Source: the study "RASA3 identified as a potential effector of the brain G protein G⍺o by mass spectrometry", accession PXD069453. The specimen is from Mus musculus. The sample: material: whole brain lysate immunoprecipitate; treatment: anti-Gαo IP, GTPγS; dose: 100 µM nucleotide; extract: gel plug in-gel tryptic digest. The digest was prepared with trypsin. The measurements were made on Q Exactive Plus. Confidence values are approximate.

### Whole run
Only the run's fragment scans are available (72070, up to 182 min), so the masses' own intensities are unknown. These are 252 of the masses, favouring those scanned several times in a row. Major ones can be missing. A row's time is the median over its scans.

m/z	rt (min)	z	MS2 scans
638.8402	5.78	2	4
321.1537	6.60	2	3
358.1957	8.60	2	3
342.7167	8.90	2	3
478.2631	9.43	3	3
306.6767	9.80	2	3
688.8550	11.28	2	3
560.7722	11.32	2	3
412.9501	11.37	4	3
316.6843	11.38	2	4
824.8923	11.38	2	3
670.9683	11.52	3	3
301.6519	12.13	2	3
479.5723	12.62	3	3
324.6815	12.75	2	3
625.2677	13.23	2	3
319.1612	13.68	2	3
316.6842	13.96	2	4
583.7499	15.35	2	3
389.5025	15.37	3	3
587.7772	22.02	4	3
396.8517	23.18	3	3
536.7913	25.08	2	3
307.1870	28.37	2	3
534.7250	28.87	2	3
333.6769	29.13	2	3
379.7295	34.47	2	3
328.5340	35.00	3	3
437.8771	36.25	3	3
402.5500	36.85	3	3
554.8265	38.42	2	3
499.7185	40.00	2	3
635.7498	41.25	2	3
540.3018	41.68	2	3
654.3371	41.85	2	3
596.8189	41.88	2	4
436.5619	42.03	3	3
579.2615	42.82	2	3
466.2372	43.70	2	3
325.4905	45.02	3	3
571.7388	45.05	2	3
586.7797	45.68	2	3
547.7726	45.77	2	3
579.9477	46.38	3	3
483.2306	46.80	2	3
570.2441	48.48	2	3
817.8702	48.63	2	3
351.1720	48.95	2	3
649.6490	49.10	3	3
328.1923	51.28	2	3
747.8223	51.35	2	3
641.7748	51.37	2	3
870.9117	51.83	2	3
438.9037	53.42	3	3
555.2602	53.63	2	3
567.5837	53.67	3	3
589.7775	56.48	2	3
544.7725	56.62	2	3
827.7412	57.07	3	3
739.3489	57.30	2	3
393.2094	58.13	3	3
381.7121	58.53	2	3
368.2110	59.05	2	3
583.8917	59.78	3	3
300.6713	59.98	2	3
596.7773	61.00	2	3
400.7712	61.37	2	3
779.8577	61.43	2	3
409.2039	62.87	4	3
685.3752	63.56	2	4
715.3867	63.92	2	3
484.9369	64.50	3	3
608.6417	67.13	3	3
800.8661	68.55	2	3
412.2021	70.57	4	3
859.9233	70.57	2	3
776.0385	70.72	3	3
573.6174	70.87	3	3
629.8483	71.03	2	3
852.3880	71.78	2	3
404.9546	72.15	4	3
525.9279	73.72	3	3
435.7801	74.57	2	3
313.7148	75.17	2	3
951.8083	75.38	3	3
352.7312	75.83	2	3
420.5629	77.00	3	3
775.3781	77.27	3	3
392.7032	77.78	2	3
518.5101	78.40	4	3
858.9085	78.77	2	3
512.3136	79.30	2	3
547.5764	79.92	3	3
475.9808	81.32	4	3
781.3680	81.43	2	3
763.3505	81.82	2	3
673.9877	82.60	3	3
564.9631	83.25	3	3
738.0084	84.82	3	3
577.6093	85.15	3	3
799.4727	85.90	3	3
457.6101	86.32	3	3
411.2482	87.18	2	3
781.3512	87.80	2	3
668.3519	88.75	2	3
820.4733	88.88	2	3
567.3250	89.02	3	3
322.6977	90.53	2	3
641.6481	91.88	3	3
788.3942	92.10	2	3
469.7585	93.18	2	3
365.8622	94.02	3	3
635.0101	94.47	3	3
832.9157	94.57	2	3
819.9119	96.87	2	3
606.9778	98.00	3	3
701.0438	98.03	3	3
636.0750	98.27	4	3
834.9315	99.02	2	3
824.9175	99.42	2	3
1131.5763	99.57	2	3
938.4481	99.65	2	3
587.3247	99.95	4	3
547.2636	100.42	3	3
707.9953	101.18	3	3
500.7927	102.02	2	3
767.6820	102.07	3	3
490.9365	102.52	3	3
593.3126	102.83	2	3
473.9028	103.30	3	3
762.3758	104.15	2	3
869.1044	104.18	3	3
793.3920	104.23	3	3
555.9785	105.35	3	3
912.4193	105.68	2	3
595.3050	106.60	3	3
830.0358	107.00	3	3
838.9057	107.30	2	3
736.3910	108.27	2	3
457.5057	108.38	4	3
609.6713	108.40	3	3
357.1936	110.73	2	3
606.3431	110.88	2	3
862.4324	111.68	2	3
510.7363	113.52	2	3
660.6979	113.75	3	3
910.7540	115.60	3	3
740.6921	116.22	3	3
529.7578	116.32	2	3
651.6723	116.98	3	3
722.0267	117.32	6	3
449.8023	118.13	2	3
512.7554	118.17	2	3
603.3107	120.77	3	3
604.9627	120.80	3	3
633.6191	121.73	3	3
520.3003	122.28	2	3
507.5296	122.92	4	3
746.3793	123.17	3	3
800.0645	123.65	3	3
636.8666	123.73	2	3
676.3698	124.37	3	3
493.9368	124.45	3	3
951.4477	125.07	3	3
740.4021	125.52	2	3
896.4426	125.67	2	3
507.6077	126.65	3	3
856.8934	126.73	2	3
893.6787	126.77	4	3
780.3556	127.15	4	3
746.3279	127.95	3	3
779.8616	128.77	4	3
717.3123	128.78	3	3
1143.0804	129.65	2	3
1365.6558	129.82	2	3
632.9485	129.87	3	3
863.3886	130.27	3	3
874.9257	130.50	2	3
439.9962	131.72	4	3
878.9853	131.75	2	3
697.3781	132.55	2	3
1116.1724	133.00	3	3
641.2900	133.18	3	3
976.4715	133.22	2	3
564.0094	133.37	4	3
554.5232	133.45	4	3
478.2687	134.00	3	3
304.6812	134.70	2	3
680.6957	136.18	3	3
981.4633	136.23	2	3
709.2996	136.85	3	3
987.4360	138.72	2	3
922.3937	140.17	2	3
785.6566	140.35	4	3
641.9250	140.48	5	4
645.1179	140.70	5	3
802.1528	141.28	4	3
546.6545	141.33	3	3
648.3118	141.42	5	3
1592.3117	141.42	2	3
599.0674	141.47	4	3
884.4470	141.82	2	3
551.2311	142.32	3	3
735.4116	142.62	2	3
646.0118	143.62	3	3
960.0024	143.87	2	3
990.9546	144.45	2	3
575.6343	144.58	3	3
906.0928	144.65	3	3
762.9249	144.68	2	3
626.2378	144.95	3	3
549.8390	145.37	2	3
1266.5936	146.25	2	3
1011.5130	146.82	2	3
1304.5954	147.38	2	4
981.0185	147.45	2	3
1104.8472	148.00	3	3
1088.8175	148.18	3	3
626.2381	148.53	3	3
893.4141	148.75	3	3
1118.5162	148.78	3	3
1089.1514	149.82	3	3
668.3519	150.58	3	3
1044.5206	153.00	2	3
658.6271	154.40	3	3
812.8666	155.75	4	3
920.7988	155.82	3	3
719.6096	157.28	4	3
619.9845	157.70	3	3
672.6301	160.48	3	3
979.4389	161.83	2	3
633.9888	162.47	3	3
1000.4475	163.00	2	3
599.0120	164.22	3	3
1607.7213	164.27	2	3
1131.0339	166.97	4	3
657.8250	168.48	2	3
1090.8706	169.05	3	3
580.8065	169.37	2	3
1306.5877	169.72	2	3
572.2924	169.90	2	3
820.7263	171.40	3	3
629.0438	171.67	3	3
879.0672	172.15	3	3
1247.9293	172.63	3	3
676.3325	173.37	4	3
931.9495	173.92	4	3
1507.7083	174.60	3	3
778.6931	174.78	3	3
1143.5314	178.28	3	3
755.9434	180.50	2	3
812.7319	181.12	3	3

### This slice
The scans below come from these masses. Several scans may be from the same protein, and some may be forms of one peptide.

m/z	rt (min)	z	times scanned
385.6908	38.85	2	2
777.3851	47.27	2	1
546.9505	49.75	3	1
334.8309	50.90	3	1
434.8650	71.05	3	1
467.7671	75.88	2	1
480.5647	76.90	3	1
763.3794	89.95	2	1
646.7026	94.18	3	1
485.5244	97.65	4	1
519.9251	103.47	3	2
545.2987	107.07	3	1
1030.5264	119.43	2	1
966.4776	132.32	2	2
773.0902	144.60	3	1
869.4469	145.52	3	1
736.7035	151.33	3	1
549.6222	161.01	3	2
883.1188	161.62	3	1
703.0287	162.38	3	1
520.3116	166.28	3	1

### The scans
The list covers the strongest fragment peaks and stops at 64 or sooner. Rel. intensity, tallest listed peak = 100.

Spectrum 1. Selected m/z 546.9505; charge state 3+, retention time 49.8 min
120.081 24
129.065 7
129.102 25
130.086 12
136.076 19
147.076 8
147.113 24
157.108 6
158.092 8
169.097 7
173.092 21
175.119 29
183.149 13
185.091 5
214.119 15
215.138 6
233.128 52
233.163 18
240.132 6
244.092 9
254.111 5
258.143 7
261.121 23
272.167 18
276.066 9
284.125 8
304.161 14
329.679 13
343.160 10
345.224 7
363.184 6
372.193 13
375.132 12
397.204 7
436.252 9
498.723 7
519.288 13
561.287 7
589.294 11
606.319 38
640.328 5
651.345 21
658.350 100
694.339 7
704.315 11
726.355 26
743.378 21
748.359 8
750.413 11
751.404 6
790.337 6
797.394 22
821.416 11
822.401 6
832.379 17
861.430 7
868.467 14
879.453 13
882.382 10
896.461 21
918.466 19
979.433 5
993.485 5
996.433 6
Candidate sequences:
#1 RPPPYDAVHSGSLSR (confidence 99%)
From: Neuronal tyrosine-phosphorylated phosphoinositide-3-kinase adapter 2 (Nyap2, Q8BM65)
Labelled peaks: {"Imm-Y": 136.076, "y1-H2O": 157.108, "y1-NH3": 158.092, "y1": 175.119, "int. GSL-H2O": 240.132, "int. GSL": 258.143, "y7-H2O²⁺": 363.184, "y7²⁺": 372.193, "y5": 519.288, "b11²⁺": 589.294, "y6": 606.319, "b6": 726.355, "y7": 743.378, "b7": 797.394, "a8": 868.467, "b8": 896.461}
Likely interfering peptide: SSPYPTDVAR [z=2] - y3 345.224, y6 658.350, y7 821.416, y8 918.466

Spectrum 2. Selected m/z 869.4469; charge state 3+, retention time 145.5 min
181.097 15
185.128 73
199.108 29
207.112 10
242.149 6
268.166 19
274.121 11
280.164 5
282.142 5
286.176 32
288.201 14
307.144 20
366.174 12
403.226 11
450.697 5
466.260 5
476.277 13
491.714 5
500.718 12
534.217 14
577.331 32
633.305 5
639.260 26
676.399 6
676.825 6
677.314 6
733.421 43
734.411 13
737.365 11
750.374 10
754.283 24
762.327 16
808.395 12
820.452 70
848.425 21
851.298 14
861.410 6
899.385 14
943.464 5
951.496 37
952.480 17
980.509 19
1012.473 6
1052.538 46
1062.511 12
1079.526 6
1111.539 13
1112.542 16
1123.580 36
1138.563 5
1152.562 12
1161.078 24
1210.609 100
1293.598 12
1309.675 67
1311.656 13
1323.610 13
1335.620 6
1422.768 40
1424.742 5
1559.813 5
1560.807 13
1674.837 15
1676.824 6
Candidate sequences:
#1 LATPTYGDLN(+0.98)HLVSATMSGVTTSLR (confidence 85%)
From: Tubulin beta-3 chain (Tubb3, Q9ERD7)
Labelled peaks: {"int. TP-H2O": 181.097, "b2": 185.128, "int. TP": 199.108, "b3-H2O": 268.166, "y5-H2O²⁺": 280.164, "b3": 286.176, "y2": 288.201, "b5-H2O": 466.260, "y4": 476.277, "int. PTYGD": 534.217, "y5": 577.331, "y6": 676.399, "y7": 733.421, "y8": 820.452, "y18-NH3²⁺": 943.464, "y9": 951.496, "y19²⁺": 980.509, "y10": 1052.538, "y21²⁺": 1112.542, "y11": 1123.580, "y22-NH3²⁺": 1152.562, "y22²⁺": 1161.078, "y12": 1210.609, "y13": 1309.675, "y14": 1422.768, "y15": 1559.813, "y16": 1674.837}

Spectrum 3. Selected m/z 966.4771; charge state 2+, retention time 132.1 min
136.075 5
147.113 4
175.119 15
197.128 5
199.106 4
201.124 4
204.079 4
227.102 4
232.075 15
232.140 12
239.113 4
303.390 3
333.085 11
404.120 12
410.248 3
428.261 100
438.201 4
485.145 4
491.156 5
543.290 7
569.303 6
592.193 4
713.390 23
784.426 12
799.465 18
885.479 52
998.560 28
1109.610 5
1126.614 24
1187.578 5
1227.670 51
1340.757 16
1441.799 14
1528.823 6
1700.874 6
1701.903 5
Candidate sequences:
#1 AC(+57.02)GDSTLTQITAGLDPVGR (confidence 99%)
From: Guanine nucleotide-binding protein G(I)/G(S)/G(T) subunit beta-2 (Gnb2, P62880)
Labelled peaks: {"y1": 175.119, "int. PV": 197.128, "a2": 204.079, "b2": 232.075, "y2": 232.140, "int. C(+57.02)GD": 333.085, "b4": 404.120, "y4-H2O": 410.248, "y4": 428.261, "b5": 491.156, "y5": 543.290, "b6": 592.193, "y7": 713.390, "y8": 784.426, "y9": 885.479, "y10": 998.560, "y11-NH3": 1109.610, "y11": 1126.614, "y12": 1227.670, "y13": 1340.757, "y14": 1441.799, "y15": 1528.823, "y17": 1700.874}

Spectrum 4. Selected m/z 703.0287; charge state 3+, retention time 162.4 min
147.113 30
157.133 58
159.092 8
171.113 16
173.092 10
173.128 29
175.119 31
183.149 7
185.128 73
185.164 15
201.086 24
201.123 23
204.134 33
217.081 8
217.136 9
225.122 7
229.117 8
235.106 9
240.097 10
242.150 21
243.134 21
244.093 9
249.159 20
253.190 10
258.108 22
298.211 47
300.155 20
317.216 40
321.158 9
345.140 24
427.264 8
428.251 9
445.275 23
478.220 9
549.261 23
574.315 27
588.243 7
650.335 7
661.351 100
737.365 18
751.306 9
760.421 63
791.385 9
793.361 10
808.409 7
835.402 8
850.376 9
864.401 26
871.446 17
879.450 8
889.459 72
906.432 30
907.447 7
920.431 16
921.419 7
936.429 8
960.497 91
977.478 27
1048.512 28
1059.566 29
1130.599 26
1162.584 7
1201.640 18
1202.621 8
Candidate sequences:
#1 ALIYGGEMAAAVAEVSEQLGK (confidence 99%)
From: Long-chain fatty acid transport protein 1 (Slc27a1, Q60714)
Labelled peaks: {"y1": 147.113, "a2": 157.133, "int. AV": 171.113, "int. AE-CO": 173.092, "b2": 185.128, "int. AE": 201.086, "int. EV-CO": 201.123, "y2": 204.134, "int. SE": 217.081, "int. EV": 229.117, "int. EQ-H2O": 240.097, "int. QL": 242.150, "int. GGE": 244.093, "int. EQ": 258.108, "b3": 298.211, "int. VAE": 300.155, "y3": 317.216, "int. SEQ": 345.140, "y4-H2O": 427.264, "y4-NH3": 428.251, "y4": 445.275, "y5": 574.315, "y6": 661.351, "y7": 760.421, "b8": 835.402, "y8-H2O": 871.446, "y8": 889.459, "b9": 906.432, "y9": 960.497, "b10": 977.478, "b11": 1048.512, "y10": 1059.566, "y11": 1130.599, "y12": 1201.640}

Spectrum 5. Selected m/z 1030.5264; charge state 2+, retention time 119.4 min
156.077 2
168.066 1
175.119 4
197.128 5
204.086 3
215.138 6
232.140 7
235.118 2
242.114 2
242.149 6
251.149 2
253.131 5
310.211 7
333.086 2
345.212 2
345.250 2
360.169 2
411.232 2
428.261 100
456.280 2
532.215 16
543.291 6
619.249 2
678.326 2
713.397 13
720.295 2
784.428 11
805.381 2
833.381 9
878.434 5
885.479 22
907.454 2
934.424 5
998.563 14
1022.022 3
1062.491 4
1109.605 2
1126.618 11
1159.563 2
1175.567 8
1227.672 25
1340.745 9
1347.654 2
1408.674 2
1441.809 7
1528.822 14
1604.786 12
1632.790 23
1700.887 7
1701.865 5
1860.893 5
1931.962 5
Relative to scan 3, this peptide measures about 128.10 Da heavier. The peaks in common include scan 3's y9, y10, y11, y12, y13, y14, y15 and y17. Moved by the same mass: that scan's b2 to 360.169 (b3 here), b4 to 532.215 (b5 here), b5 to 619.249 (b6 here), b6 to 720.295 (b7 here).
Candidate sequences:
#1 KAC(+57.02)GDSTLTQITAGLDPVGR (confidence 99%)
From: Guanine nucleotide-binding protein G(I)/G(S)/G(T) subunit beta-2 (Gnb2, P62880)
Labelled peaks: {"y1": 175.119, "int. PV": 197.128, "int. TL": 215.138, "y2": 232.140, "int. QI": 242.149, "int. C(+57.02)GD": 333.086, "b3": 360.169, "y4-NH3": 411.232, "y4": 428.261, "int. LTQI": 456.280, "b5": 532.215, "y5": 543.291, "b6": 619.249, "y7": 713.397, "b7": 720.295, "y8": 784.428, "a8": 805.381, "b8": 833.381, "y9": 885.479, "b9": 934.424, "y10": 998.563, "precursor-NH3²⁺": 1022.022, "b10": 1062.491, "y11-NH3": 1109.605, "y11": 1126.618, "b11": 1175.567, "y12": 1227.672, "y13": 1340.745, "b13": 1347.654, "y14": 1441.809, "y15": 1528.822, "a16": 1604.786, "b16": 1632.790, "y17": 1700.887, "y18": 1860.893, "y19": 1931.962}

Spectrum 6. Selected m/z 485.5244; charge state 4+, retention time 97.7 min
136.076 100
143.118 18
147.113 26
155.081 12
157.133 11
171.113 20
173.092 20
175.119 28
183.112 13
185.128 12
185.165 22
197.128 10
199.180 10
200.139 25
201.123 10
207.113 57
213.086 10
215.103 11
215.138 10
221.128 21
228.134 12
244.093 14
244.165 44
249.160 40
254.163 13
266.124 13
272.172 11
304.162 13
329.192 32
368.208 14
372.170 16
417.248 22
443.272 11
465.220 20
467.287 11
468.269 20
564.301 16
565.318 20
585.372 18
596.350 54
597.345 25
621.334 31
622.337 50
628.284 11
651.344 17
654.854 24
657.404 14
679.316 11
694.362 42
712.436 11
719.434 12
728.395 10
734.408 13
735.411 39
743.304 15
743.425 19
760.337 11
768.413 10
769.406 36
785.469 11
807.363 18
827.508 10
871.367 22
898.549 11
Candidate sequences:
#1 VALVTFN(+0.98)SAAHNKPSLIR (confidence 85%)
From: Cullin-associated NEDD8-dissociated protein 1 (Cand1, Q6ZQ38)
Labelled peaks: {"a2": 143.118, "b2": 171.113, "y1": 175.119, "y5": 585.372, "y11²⁺": 597.345, "y12²⁺": 654.854, "y13²⁺": 728.395, "y7": 827.508}

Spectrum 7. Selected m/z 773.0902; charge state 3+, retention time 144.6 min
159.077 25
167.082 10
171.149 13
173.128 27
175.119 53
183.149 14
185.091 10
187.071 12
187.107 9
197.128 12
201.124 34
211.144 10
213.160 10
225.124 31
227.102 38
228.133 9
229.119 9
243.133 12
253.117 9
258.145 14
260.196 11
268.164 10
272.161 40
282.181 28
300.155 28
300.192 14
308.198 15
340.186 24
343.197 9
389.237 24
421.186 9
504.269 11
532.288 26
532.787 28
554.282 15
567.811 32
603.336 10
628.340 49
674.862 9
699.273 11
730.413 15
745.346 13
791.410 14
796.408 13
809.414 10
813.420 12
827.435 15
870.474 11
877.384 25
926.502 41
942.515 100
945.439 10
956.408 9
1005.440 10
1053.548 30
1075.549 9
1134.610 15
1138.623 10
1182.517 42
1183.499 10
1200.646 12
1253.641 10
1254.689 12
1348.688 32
Candidate sequences:
#1 TGLAFHSVIHAIQPELVDLEK (confidence 99%)
From: Nesprin-1 (Syne1, Q6ZWR6)
Labelled peaks: {"b2": 159.077, "y2-H2O": 258.145, "b3": 272.161, "int. SVI-H2O": 282.181, "int. SVI": 300.192, "int. PEL": 340.186, "b4": 343.197, "y3": 389.237, "y4": 504.269, "b10²⁺": 532.288, "b10²⁺ iso1": 532.787, "int. PELVD": 554.282, "b11²⁺": 567.811, "y5": 603.336, "b8": 813.420, "y7-H2O": 827.435, "b9": 926.502, "y8": 942.515, "y9-NH3": 1053.548, "b11": 1134.610, "y11": 1254.689}

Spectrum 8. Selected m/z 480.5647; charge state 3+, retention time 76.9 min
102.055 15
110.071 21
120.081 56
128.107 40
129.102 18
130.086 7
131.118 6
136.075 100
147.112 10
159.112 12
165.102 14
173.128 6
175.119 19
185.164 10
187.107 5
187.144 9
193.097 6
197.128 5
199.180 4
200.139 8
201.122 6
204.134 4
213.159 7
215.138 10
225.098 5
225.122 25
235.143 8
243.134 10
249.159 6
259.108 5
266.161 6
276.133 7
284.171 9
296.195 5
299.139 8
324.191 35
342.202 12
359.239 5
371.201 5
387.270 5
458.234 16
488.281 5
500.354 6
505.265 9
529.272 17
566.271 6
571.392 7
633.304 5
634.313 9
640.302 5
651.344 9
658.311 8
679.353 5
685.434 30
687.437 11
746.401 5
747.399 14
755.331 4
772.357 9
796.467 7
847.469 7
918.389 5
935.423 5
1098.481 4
Candidate sequences:
#1 (+42.01)-ISVYYNEASSHK (confidence 85%)
From: Tubulin beta-3 chain (Tubb3, Q9ERD7)
Labelled peaks: {"Imm-E": 102.055, "Imm-H": 110.071, "a1": 128.107, "y1-H2O": 129.102, "y1-NH3": 130.086, "Imm-Y": 136.075, "y1": 147.112, "int. SV-CO": 159.112, "int. SV": 187.107, "a2": 215.138, "int. SH": 225.098, "b2-H2O": 225.122, "b2": 243.134, "y2-H2O": 266.161, "y2": 284.171, "b3-H2O": 324.191, "b3": 342.202, "y3": 371.201, "y4": 458.234, "b4": 505.265, "y5": 529.272, "y6-H2O": 640.302, "y6": 658.311, "y7-NH3": 755.331, "y7": 772.357, "y8-NH3": 918.389, "y8": 935.423, "y9": 1098.481}

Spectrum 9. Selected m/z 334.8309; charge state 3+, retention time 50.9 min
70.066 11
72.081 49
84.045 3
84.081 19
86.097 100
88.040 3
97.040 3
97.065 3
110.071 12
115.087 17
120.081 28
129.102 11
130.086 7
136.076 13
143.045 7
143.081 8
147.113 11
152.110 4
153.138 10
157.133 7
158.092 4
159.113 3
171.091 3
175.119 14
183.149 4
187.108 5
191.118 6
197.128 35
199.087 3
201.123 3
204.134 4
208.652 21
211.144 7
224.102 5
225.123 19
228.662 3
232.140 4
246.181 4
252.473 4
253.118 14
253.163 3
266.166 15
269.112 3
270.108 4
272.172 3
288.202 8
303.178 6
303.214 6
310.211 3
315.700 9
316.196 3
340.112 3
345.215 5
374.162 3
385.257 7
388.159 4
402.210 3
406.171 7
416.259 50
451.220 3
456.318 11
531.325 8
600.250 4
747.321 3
Candidate sequences:
#1 IAAFGHHSY (confidence 50%)
From: Long-chain fatty acid transport protein 1 (Slc27a1, Q60714), if the peptide is right
Labelled peaks: {"Imm-L/I": 86.097, "Imm-H": 110.071, "Imm-F": 120.081, "Imm-Y": 136.076, "a2": 157.133, "y2": 269.112, "y6²⁺": 374.162, "y3-H2O": 388.159, "y3": 406.171, "y5": 600.250, "y6": 747.321}

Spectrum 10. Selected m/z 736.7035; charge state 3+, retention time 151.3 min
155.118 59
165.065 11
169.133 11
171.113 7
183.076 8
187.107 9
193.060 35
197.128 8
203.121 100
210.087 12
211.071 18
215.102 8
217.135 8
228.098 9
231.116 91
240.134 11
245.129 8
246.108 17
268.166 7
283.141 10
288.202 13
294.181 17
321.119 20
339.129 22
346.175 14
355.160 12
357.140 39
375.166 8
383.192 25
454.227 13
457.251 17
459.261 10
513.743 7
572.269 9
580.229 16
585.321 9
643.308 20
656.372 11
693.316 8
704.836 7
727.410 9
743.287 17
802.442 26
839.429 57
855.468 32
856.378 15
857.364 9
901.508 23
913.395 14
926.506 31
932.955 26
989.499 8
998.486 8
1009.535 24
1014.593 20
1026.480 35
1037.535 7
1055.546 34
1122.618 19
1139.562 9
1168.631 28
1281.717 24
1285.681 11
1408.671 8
Candidate sequences:
#1 VMLPGQC(+57.02)HYLGLPVADYFK (confidence 99%)
From: ERI1 exoribonuclease 3 (Eri3, Q8C460)
Labelled peaks: {"a2": 203.121, "b2": 231.116, "int. LPG": 268.166, "int. PGQ": 283.141, "y2": 294.181, "int. PVAD": 383.192, "y4": 572.269, "int. PGQC(+57.02)H": 580.229, "y5": 643.308, "y7": 839.429, "y16²⁺": 932.955, "y17²⁺": 989.499, "y9": 1009.535, "y10": 1122.618, "y11": 1285.681}

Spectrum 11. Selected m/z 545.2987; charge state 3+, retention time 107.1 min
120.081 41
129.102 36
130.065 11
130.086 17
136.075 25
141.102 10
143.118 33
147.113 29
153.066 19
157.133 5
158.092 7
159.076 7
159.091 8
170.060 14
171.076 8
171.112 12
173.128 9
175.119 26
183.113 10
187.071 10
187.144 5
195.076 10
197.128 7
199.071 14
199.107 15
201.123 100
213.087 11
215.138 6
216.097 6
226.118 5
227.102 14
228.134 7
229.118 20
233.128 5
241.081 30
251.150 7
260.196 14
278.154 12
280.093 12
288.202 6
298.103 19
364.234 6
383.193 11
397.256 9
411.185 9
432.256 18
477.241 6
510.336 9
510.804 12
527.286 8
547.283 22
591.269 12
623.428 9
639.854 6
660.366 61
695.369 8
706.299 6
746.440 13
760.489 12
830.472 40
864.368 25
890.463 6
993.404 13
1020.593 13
Candidate sequences:
#1 DLQGEAPYHLLHLK (confidence 90%)
From: Nesprin-1 (Syne1, Q6ZWR6)
Labelled peaks: {"y1-H2O": 129.102, "y1-NH3": 130.086, "Imm-Y": 136.075, "y1": 147.113, "a2": 201.123, "b2": 229.118, "y2": 260.196, "int. HLL": 364.234, "y3": 397.256, "y4": 510.336, "y8²⁺": 510.804, "y5": 623.428, "y6": 760.489, "y8": 1020.593}

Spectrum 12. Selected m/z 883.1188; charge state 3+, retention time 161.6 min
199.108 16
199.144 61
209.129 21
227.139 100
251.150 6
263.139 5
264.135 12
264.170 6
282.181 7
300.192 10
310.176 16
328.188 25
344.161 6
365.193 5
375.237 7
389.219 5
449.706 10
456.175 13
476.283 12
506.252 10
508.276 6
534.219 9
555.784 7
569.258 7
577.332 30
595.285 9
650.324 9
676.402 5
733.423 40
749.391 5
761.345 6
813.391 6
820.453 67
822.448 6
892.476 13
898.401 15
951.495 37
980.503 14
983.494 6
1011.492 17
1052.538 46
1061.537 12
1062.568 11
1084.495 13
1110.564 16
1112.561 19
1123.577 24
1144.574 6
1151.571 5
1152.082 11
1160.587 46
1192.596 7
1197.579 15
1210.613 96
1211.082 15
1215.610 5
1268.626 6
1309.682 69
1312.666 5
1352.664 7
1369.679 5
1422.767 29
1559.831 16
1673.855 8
Against scan 2, the neutral mass is about 41.02 Da heavier. Recurring here: scan 2's y8, y9, y10, y11, y12, y13, y14 and y15.
Candidate sequences:
#1 (+42.01)-LATPTYGDLNHLVSATMSGVTTSLR (confidence 85%)
From: Tubulin beta-3 chain (Tubb3, Q9ERD7)
Labelled peaks: {"int. TP": 199.108, "a2": 199.144, "b2-H2O": 209.129, "b2": 227.139, "int. HL": 251.150, "a3": 300.192, "b3-H2O": 310.176, "b3": 328.188, "int. LNH": 365.193, "y3": 375.237, "y4": 476.283, "b5-H2O": 508.276, "int. PTYGD": 534.219, "y5": 577.332, "y6": 676.402, "y7": 733.423, "y8": 820.453, "y9": 951.495, "y10": 1052.538, "y20²⁺": 1061.537, "y11": 1123.577, "y22-H2O²⁺": 1151.571, "y22-NH3²⁺": 1152.082, "y22²⁺": 1160.587, "y12-H2O": 1192.596, "y12": 1210.613, "y13": 1309.682, "y14": 1422.767, "y15": 1559.831, "y16": 1673.855}

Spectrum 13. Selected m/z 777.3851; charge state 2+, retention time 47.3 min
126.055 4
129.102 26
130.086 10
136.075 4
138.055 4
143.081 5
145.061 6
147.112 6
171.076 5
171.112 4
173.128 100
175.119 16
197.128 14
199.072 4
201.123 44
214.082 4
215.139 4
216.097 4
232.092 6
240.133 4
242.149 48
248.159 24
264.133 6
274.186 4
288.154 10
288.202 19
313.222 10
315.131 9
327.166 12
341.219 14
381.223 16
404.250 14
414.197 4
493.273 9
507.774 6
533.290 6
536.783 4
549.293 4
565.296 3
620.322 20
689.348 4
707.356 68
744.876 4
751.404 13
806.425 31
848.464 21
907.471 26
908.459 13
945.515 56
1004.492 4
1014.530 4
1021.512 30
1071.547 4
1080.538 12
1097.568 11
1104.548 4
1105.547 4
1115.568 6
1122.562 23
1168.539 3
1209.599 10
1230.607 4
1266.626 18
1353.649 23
Candidate sequences:
#1 SLSGSTNTVSSEGVTK (confidence 99%)
From: Syntaxin-binding protein 5-like (Stxbp5l, Q5DQR4)
Labelled peaks: {"y1-H2O": 129.102, "y1-NH3": 130.086, "int. SG": 145.061, "y1": 147.112, "a2": 173.128, "b2": 201.123, "int. SGS-H2O": 214.082, "int. TN": 216.097, "int. SGS": 232.092, "y2": 248.159, "b3": 288.154, "b4-H2O": 327.166, "y4": 404.250, "b5-H2O": 414.197, "y5": 533.290, "y6": 620.322, "y7-H2O": 689.348, "y7": 707.356, "y8": 806.425, "y9": 907.471, "y10-NH3": 1004.492, "y10": 1021.512, "y11-H2O": 1104.548, "y11-NH3": 1105.547, "y11": 1122.562, "y12": 1209.599, "y13": 1266.626, "y14": 1353.649}

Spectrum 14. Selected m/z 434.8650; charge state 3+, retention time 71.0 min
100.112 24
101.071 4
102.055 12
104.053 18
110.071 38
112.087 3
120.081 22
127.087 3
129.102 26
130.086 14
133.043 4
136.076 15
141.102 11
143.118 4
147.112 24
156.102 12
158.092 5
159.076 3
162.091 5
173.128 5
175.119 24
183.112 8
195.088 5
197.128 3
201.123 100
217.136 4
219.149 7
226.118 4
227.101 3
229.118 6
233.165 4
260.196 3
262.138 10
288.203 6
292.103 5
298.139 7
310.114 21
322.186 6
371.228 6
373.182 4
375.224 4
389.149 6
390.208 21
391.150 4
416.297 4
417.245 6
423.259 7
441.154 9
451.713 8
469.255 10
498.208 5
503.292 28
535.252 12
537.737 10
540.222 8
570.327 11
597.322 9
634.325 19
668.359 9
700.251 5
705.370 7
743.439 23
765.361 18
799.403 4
Candidate sequences:
#1 DIDGHMVC(+57.02)LDK (confidence 99%)
From: Phospholipid hydroperoxide glutathione peroxidase GPX4 (Gpx4, O70325)
Labelled peaks: {"Imm-M": 104.053, "Imm-H": 110.071, "y1-H2O": 129.102, "y1-NH3": 130.086, "Imm-C(cam)": 133.043, "y1": 147.112, "a2": 201.123, "b2": 229.118, "y2": 262.138, "int. DGH": 310.114, "y3": 375.224, "int. C(+57.02)LD": 389.149, "int. DGHM": 441.154, "y7²⁺": 451.713, "y4": 535.252, "y9²⁺": 537.737, "y5": 634.325, "y6": 765.361}

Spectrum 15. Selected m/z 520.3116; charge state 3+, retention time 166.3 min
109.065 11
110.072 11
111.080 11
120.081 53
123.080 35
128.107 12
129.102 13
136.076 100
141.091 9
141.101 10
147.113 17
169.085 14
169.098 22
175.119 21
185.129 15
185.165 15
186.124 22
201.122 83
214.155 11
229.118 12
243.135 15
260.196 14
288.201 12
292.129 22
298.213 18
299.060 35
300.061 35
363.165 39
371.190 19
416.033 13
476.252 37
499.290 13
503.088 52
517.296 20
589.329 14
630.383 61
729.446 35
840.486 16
Candidate sequences:
#1 YQALLLQVLEQIK (confidence 99%)
From: Nesprin-1 (Syne1, Q6ZWR6)
Labelled peaks: {"y1-H2O": 129.102, "Imm-Y": 136.076, "y1": 147.113, "int. AL": 185.129, "int. LE": 243.135, "y2": 260.196, "b2": 292.129, "int. ALL": 298.213, "b3": 363.165, "int. LEQ": 371.190, "b4": 476.252, "y4-H2O": 499.290, "y4": 517.296, "b5": 589.329, "y5": 630.383, "y6": 729.446, "y7-NH3": 840.486}

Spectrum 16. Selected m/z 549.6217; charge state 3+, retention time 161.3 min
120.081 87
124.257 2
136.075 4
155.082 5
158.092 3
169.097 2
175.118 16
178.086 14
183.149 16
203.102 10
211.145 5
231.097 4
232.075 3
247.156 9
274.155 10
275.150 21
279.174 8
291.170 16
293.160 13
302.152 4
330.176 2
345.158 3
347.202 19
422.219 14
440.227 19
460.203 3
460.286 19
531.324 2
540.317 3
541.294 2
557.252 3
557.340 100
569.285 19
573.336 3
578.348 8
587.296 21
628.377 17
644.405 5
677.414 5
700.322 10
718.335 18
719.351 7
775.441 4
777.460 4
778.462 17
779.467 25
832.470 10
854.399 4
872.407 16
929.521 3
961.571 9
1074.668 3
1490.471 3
Candidate sequences:
#1 (+42.01)-LHFFMPGFAPLTAR (confidence 90%)
From: Tubulin beta-3 chain (Tubb3, Q9ERD7) (or a close relative)
Labelled peaks: {"Imm-F": 120.081, "int. PG": 155.082, "y1-NH3": 158.092, "int. AP": 169.097, "y1": 175.118, "int. PL-CO": 183.149, "int. PL": 211.145, "b2-H2O": 275.150, "y5²⁺": 279.174, "b2": 293.160, "int. PGF": 302.152, "y3-NH3": 330.176, "y3": 347.202, "b3-H2O": 422.219, "b3": 440.227, "y4": 460.286, "y5-NH3": 540.317, "y5": 557.340, "b4-H2O": 569.285, "b4": 587.296, "y6": 628.377, "b5-H2O": 700.322, "b5": 718.335, "y7": 775.441, "y8": 832.470, "b7-H2O": 854.399, "b7": 872.407, "y9": 929.521}

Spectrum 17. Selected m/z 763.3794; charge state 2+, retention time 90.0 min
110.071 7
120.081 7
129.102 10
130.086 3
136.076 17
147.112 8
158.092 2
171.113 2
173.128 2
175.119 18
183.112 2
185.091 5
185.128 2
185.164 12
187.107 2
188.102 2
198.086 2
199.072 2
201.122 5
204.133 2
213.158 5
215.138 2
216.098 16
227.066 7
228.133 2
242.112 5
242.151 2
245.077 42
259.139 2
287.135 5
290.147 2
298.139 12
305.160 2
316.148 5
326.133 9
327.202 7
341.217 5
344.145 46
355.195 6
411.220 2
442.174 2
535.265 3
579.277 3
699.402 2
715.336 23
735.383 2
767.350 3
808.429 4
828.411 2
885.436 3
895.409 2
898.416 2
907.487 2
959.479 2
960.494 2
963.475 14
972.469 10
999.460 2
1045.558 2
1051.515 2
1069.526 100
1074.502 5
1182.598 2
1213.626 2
Candidate sequences:
#1 EDVIPSGLPQAEDR (confidence 99%)
From: Nesprin-1 (Syne1, Q6ZWR6)
Labelled peaks: {"y1-NH3": 158.092, "int. GL": 171.113, "y1": 175.119, "int. PS": 185.091, "int. VI-CO": 185.164, "int. VI": 213.158, "b2-H2O": 227.066, "int. PSG": 242.112, "b2": 245.077, "y2": 290.147, "a3": 316.148, "b3-H2O": 326.133, "b3": 344.145, "int. IPSG": 355.195, "y10²⁺": 535.265, "y6": 715.336, "y7": 828.411, "y8": 885.436, "y9": 972.469, "y10-H2O": 1051.515, "y10": 1069.526, "y11": 1182.598}

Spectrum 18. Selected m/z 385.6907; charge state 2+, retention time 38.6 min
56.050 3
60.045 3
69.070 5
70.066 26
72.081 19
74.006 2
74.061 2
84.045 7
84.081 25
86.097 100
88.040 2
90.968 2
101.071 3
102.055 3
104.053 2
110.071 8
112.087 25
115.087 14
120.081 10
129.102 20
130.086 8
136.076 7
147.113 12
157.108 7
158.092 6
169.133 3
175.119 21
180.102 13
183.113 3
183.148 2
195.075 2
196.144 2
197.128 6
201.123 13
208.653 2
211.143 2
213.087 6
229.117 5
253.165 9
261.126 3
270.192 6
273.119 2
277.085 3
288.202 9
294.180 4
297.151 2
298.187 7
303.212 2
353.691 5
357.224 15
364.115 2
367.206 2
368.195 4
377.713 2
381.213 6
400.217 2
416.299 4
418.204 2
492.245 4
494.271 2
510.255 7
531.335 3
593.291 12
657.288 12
Candidate sequences: unidentified

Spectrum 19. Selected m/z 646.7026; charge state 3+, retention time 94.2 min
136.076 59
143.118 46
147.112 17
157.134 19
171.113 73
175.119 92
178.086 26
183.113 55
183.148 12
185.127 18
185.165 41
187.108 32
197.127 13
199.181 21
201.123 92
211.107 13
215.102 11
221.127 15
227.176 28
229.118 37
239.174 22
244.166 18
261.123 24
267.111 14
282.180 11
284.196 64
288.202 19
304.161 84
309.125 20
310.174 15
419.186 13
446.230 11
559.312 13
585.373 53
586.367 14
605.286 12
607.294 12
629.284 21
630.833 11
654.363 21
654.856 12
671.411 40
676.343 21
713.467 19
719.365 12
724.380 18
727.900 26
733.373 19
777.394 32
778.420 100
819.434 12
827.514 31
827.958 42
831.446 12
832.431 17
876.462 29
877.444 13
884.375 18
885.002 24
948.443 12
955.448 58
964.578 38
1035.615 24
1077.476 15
Relative to scan 6, this peptide measures about 0.98 Da lighter. The peaks in common include scan 6's b2, y1, y5 and y7. Moved by the same mass, divided by the ion's charge: scan 6's y12²⁺ to 654.363, y13²⁺ to 727.900.
Candidate sequences:
#1 VALVTFNSAAHNKPSLIR (confidence 99%)
From: Cullin-associated NEDD8-dissociated protein 1 (Cand1, Q6ZQ38)
Labelled peaks: {"a2": 143.118, "b2": 171.113, "y1": 175.119, "b3": 284.196, "y2": 288.202, "y5": 585.373, "y12²⁺": 654.363, "y6": 713.467, "y13²⁺": 727.900, "y14²⁺": 778.420, "y15-NH3²⁺": 819.434, "y7": 827.514, "y15²⁺": 827.958, "y8": 964.578, "y9": 1035.615}

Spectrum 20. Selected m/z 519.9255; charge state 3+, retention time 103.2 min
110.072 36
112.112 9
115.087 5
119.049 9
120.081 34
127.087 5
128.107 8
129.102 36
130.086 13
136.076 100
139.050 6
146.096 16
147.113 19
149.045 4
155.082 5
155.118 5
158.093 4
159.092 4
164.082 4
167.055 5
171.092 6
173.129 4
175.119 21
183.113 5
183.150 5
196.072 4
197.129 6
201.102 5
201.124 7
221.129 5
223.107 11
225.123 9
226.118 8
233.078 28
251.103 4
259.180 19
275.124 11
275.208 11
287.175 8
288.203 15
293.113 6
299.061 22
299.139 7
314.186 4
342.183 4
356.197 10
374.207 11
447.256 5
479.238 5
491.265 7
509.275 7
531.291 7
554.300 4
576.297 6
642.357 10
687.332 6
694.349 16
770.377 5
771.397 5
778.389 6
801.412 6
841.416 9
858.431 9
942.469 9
Candidate sequences: unassigned

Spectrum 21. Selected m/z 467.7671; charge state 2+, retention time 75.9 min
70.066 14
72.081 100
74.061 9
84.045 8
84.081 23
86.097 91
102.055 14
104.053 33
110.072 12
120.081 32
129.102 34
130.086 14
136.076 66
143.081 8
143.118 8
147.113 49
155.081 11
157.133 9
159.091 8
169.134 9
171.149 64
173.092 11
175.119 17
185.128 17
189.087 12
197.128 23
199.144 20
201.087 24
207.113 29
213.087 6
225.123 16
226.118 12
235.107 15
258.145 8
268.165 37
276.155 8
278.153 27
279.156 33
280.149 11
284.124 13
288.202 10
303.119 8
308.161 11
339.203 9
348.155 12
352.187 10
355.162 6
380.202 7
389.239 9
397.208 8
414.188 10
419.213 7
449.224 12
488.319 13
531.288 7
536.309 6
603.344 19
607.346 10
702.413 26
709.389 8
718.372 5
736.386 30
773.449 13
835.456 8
Candidate sequences:
#1 VVEAFLEK (confidence 99%)
From: Nesprin-1 (Syne1, Q6ZWR6)
Labelled peaks: {"Imm-V": 72.081, "Imm-E-H2O": 84.045, "Imm-K-NH3": 84.081, "Imm-L/I": 86.097, "Imm-E": 102.055, "Imm-F": 120.081, "y1-H2O": 129.102, "y1-NH3": 130.086, "y1": 147.113, "a2": 171.149, "b2": 199.144, "y2-H2O": 258.145, "y2": 276.155, "int. EAF": 348.155, "y3": 389.239, "y4": 536.309, "y5": 607.346, "y6-H2O": 718.372, "y6": 736.386, "y7": 835.456}

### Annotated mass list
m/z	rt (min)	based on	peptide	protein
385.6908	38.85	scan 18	unknown	-
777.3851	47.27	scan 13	SLSGSTNTVSSEGVTK	Stxbp5l
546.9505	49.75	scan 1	RPPPYDAVHSGSLSR	Nyap2
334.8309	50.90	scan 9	IAAFGHHSY (uncertain)	Slc27a1, if the peptide is right
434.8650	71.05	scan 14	DIDGHMVC(+57.02)LDK	Gpx4
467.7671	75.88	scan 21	VVEAFLEK	Syne1
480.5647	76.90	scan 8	(+42.01)-ISVYYNEASSHK	Tubb3
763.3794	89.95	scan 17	EDVIPSGLPQAEDR	Syne1
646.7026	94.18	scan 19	VALVTFNSAAHNKPSLIR	Cand1
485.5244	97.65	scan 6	VALVTFN(+0.98)SAAHNKPSLIR	Cand1
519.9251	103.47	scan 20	unknown	-
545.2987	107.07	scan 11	DLQGEAPYHLLHLK	Syne1
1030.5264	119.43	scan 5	KAC(+57.02)GDSTLTQITAGLDPVGR	Gnb2
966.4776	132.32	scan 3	AC(+57.02)GDSTLTQITAGLDPVGR	Gnb2
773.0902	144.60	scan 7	TGLAFHSVIHAIQPELVDLEK	Syne1
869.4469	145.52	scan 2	LATPTYGDLN(+0.98)HLVSATMSGVTTSLR	Tubb3
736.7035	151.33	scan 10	VMLPGQC(+57.02)HYLGLPVADYFK	Eri3
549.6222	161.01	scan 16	(+42.01)-LHFFMPGFAPLTAR	Tubb3 (or a close relative)
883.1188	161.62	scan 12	(+42.01)-LATPTYGDLNHLVSATMSGVTTSLR	Tubb3
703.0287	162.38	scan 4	ALIYGGEMAAAVAEVSEQLGK	Slc27a1
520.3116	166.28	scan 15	YQALLLQVLEQIK	Syne1

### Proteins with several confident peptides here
- Scans 2, 8, 12 and 16: 3 peptides of Tubulin beta-3 chain (Tubb3, Q9ERD7). These scans cover residues 47-58, 217-241 and 263-276 of its 450 residues. 1 of the peptides could also come from a close relative.
- Scans 3 and 5: 2 peptides of Guanine nucleotide-binding protein G(I)/G(S)/G(T) subunit beta-2 (Gnb2, P62880). These scans cover residues 23-42 of its 340 residues.
- Scans 7, 11, 15, 17 and 21: 5 peptides of Nesprin-1 (Syne1, Q6ZWR6). These scans cover residues 209-229, 1010-1023, 3555-3568, 3684-3696 and 4246-4253 of its 8799 residues.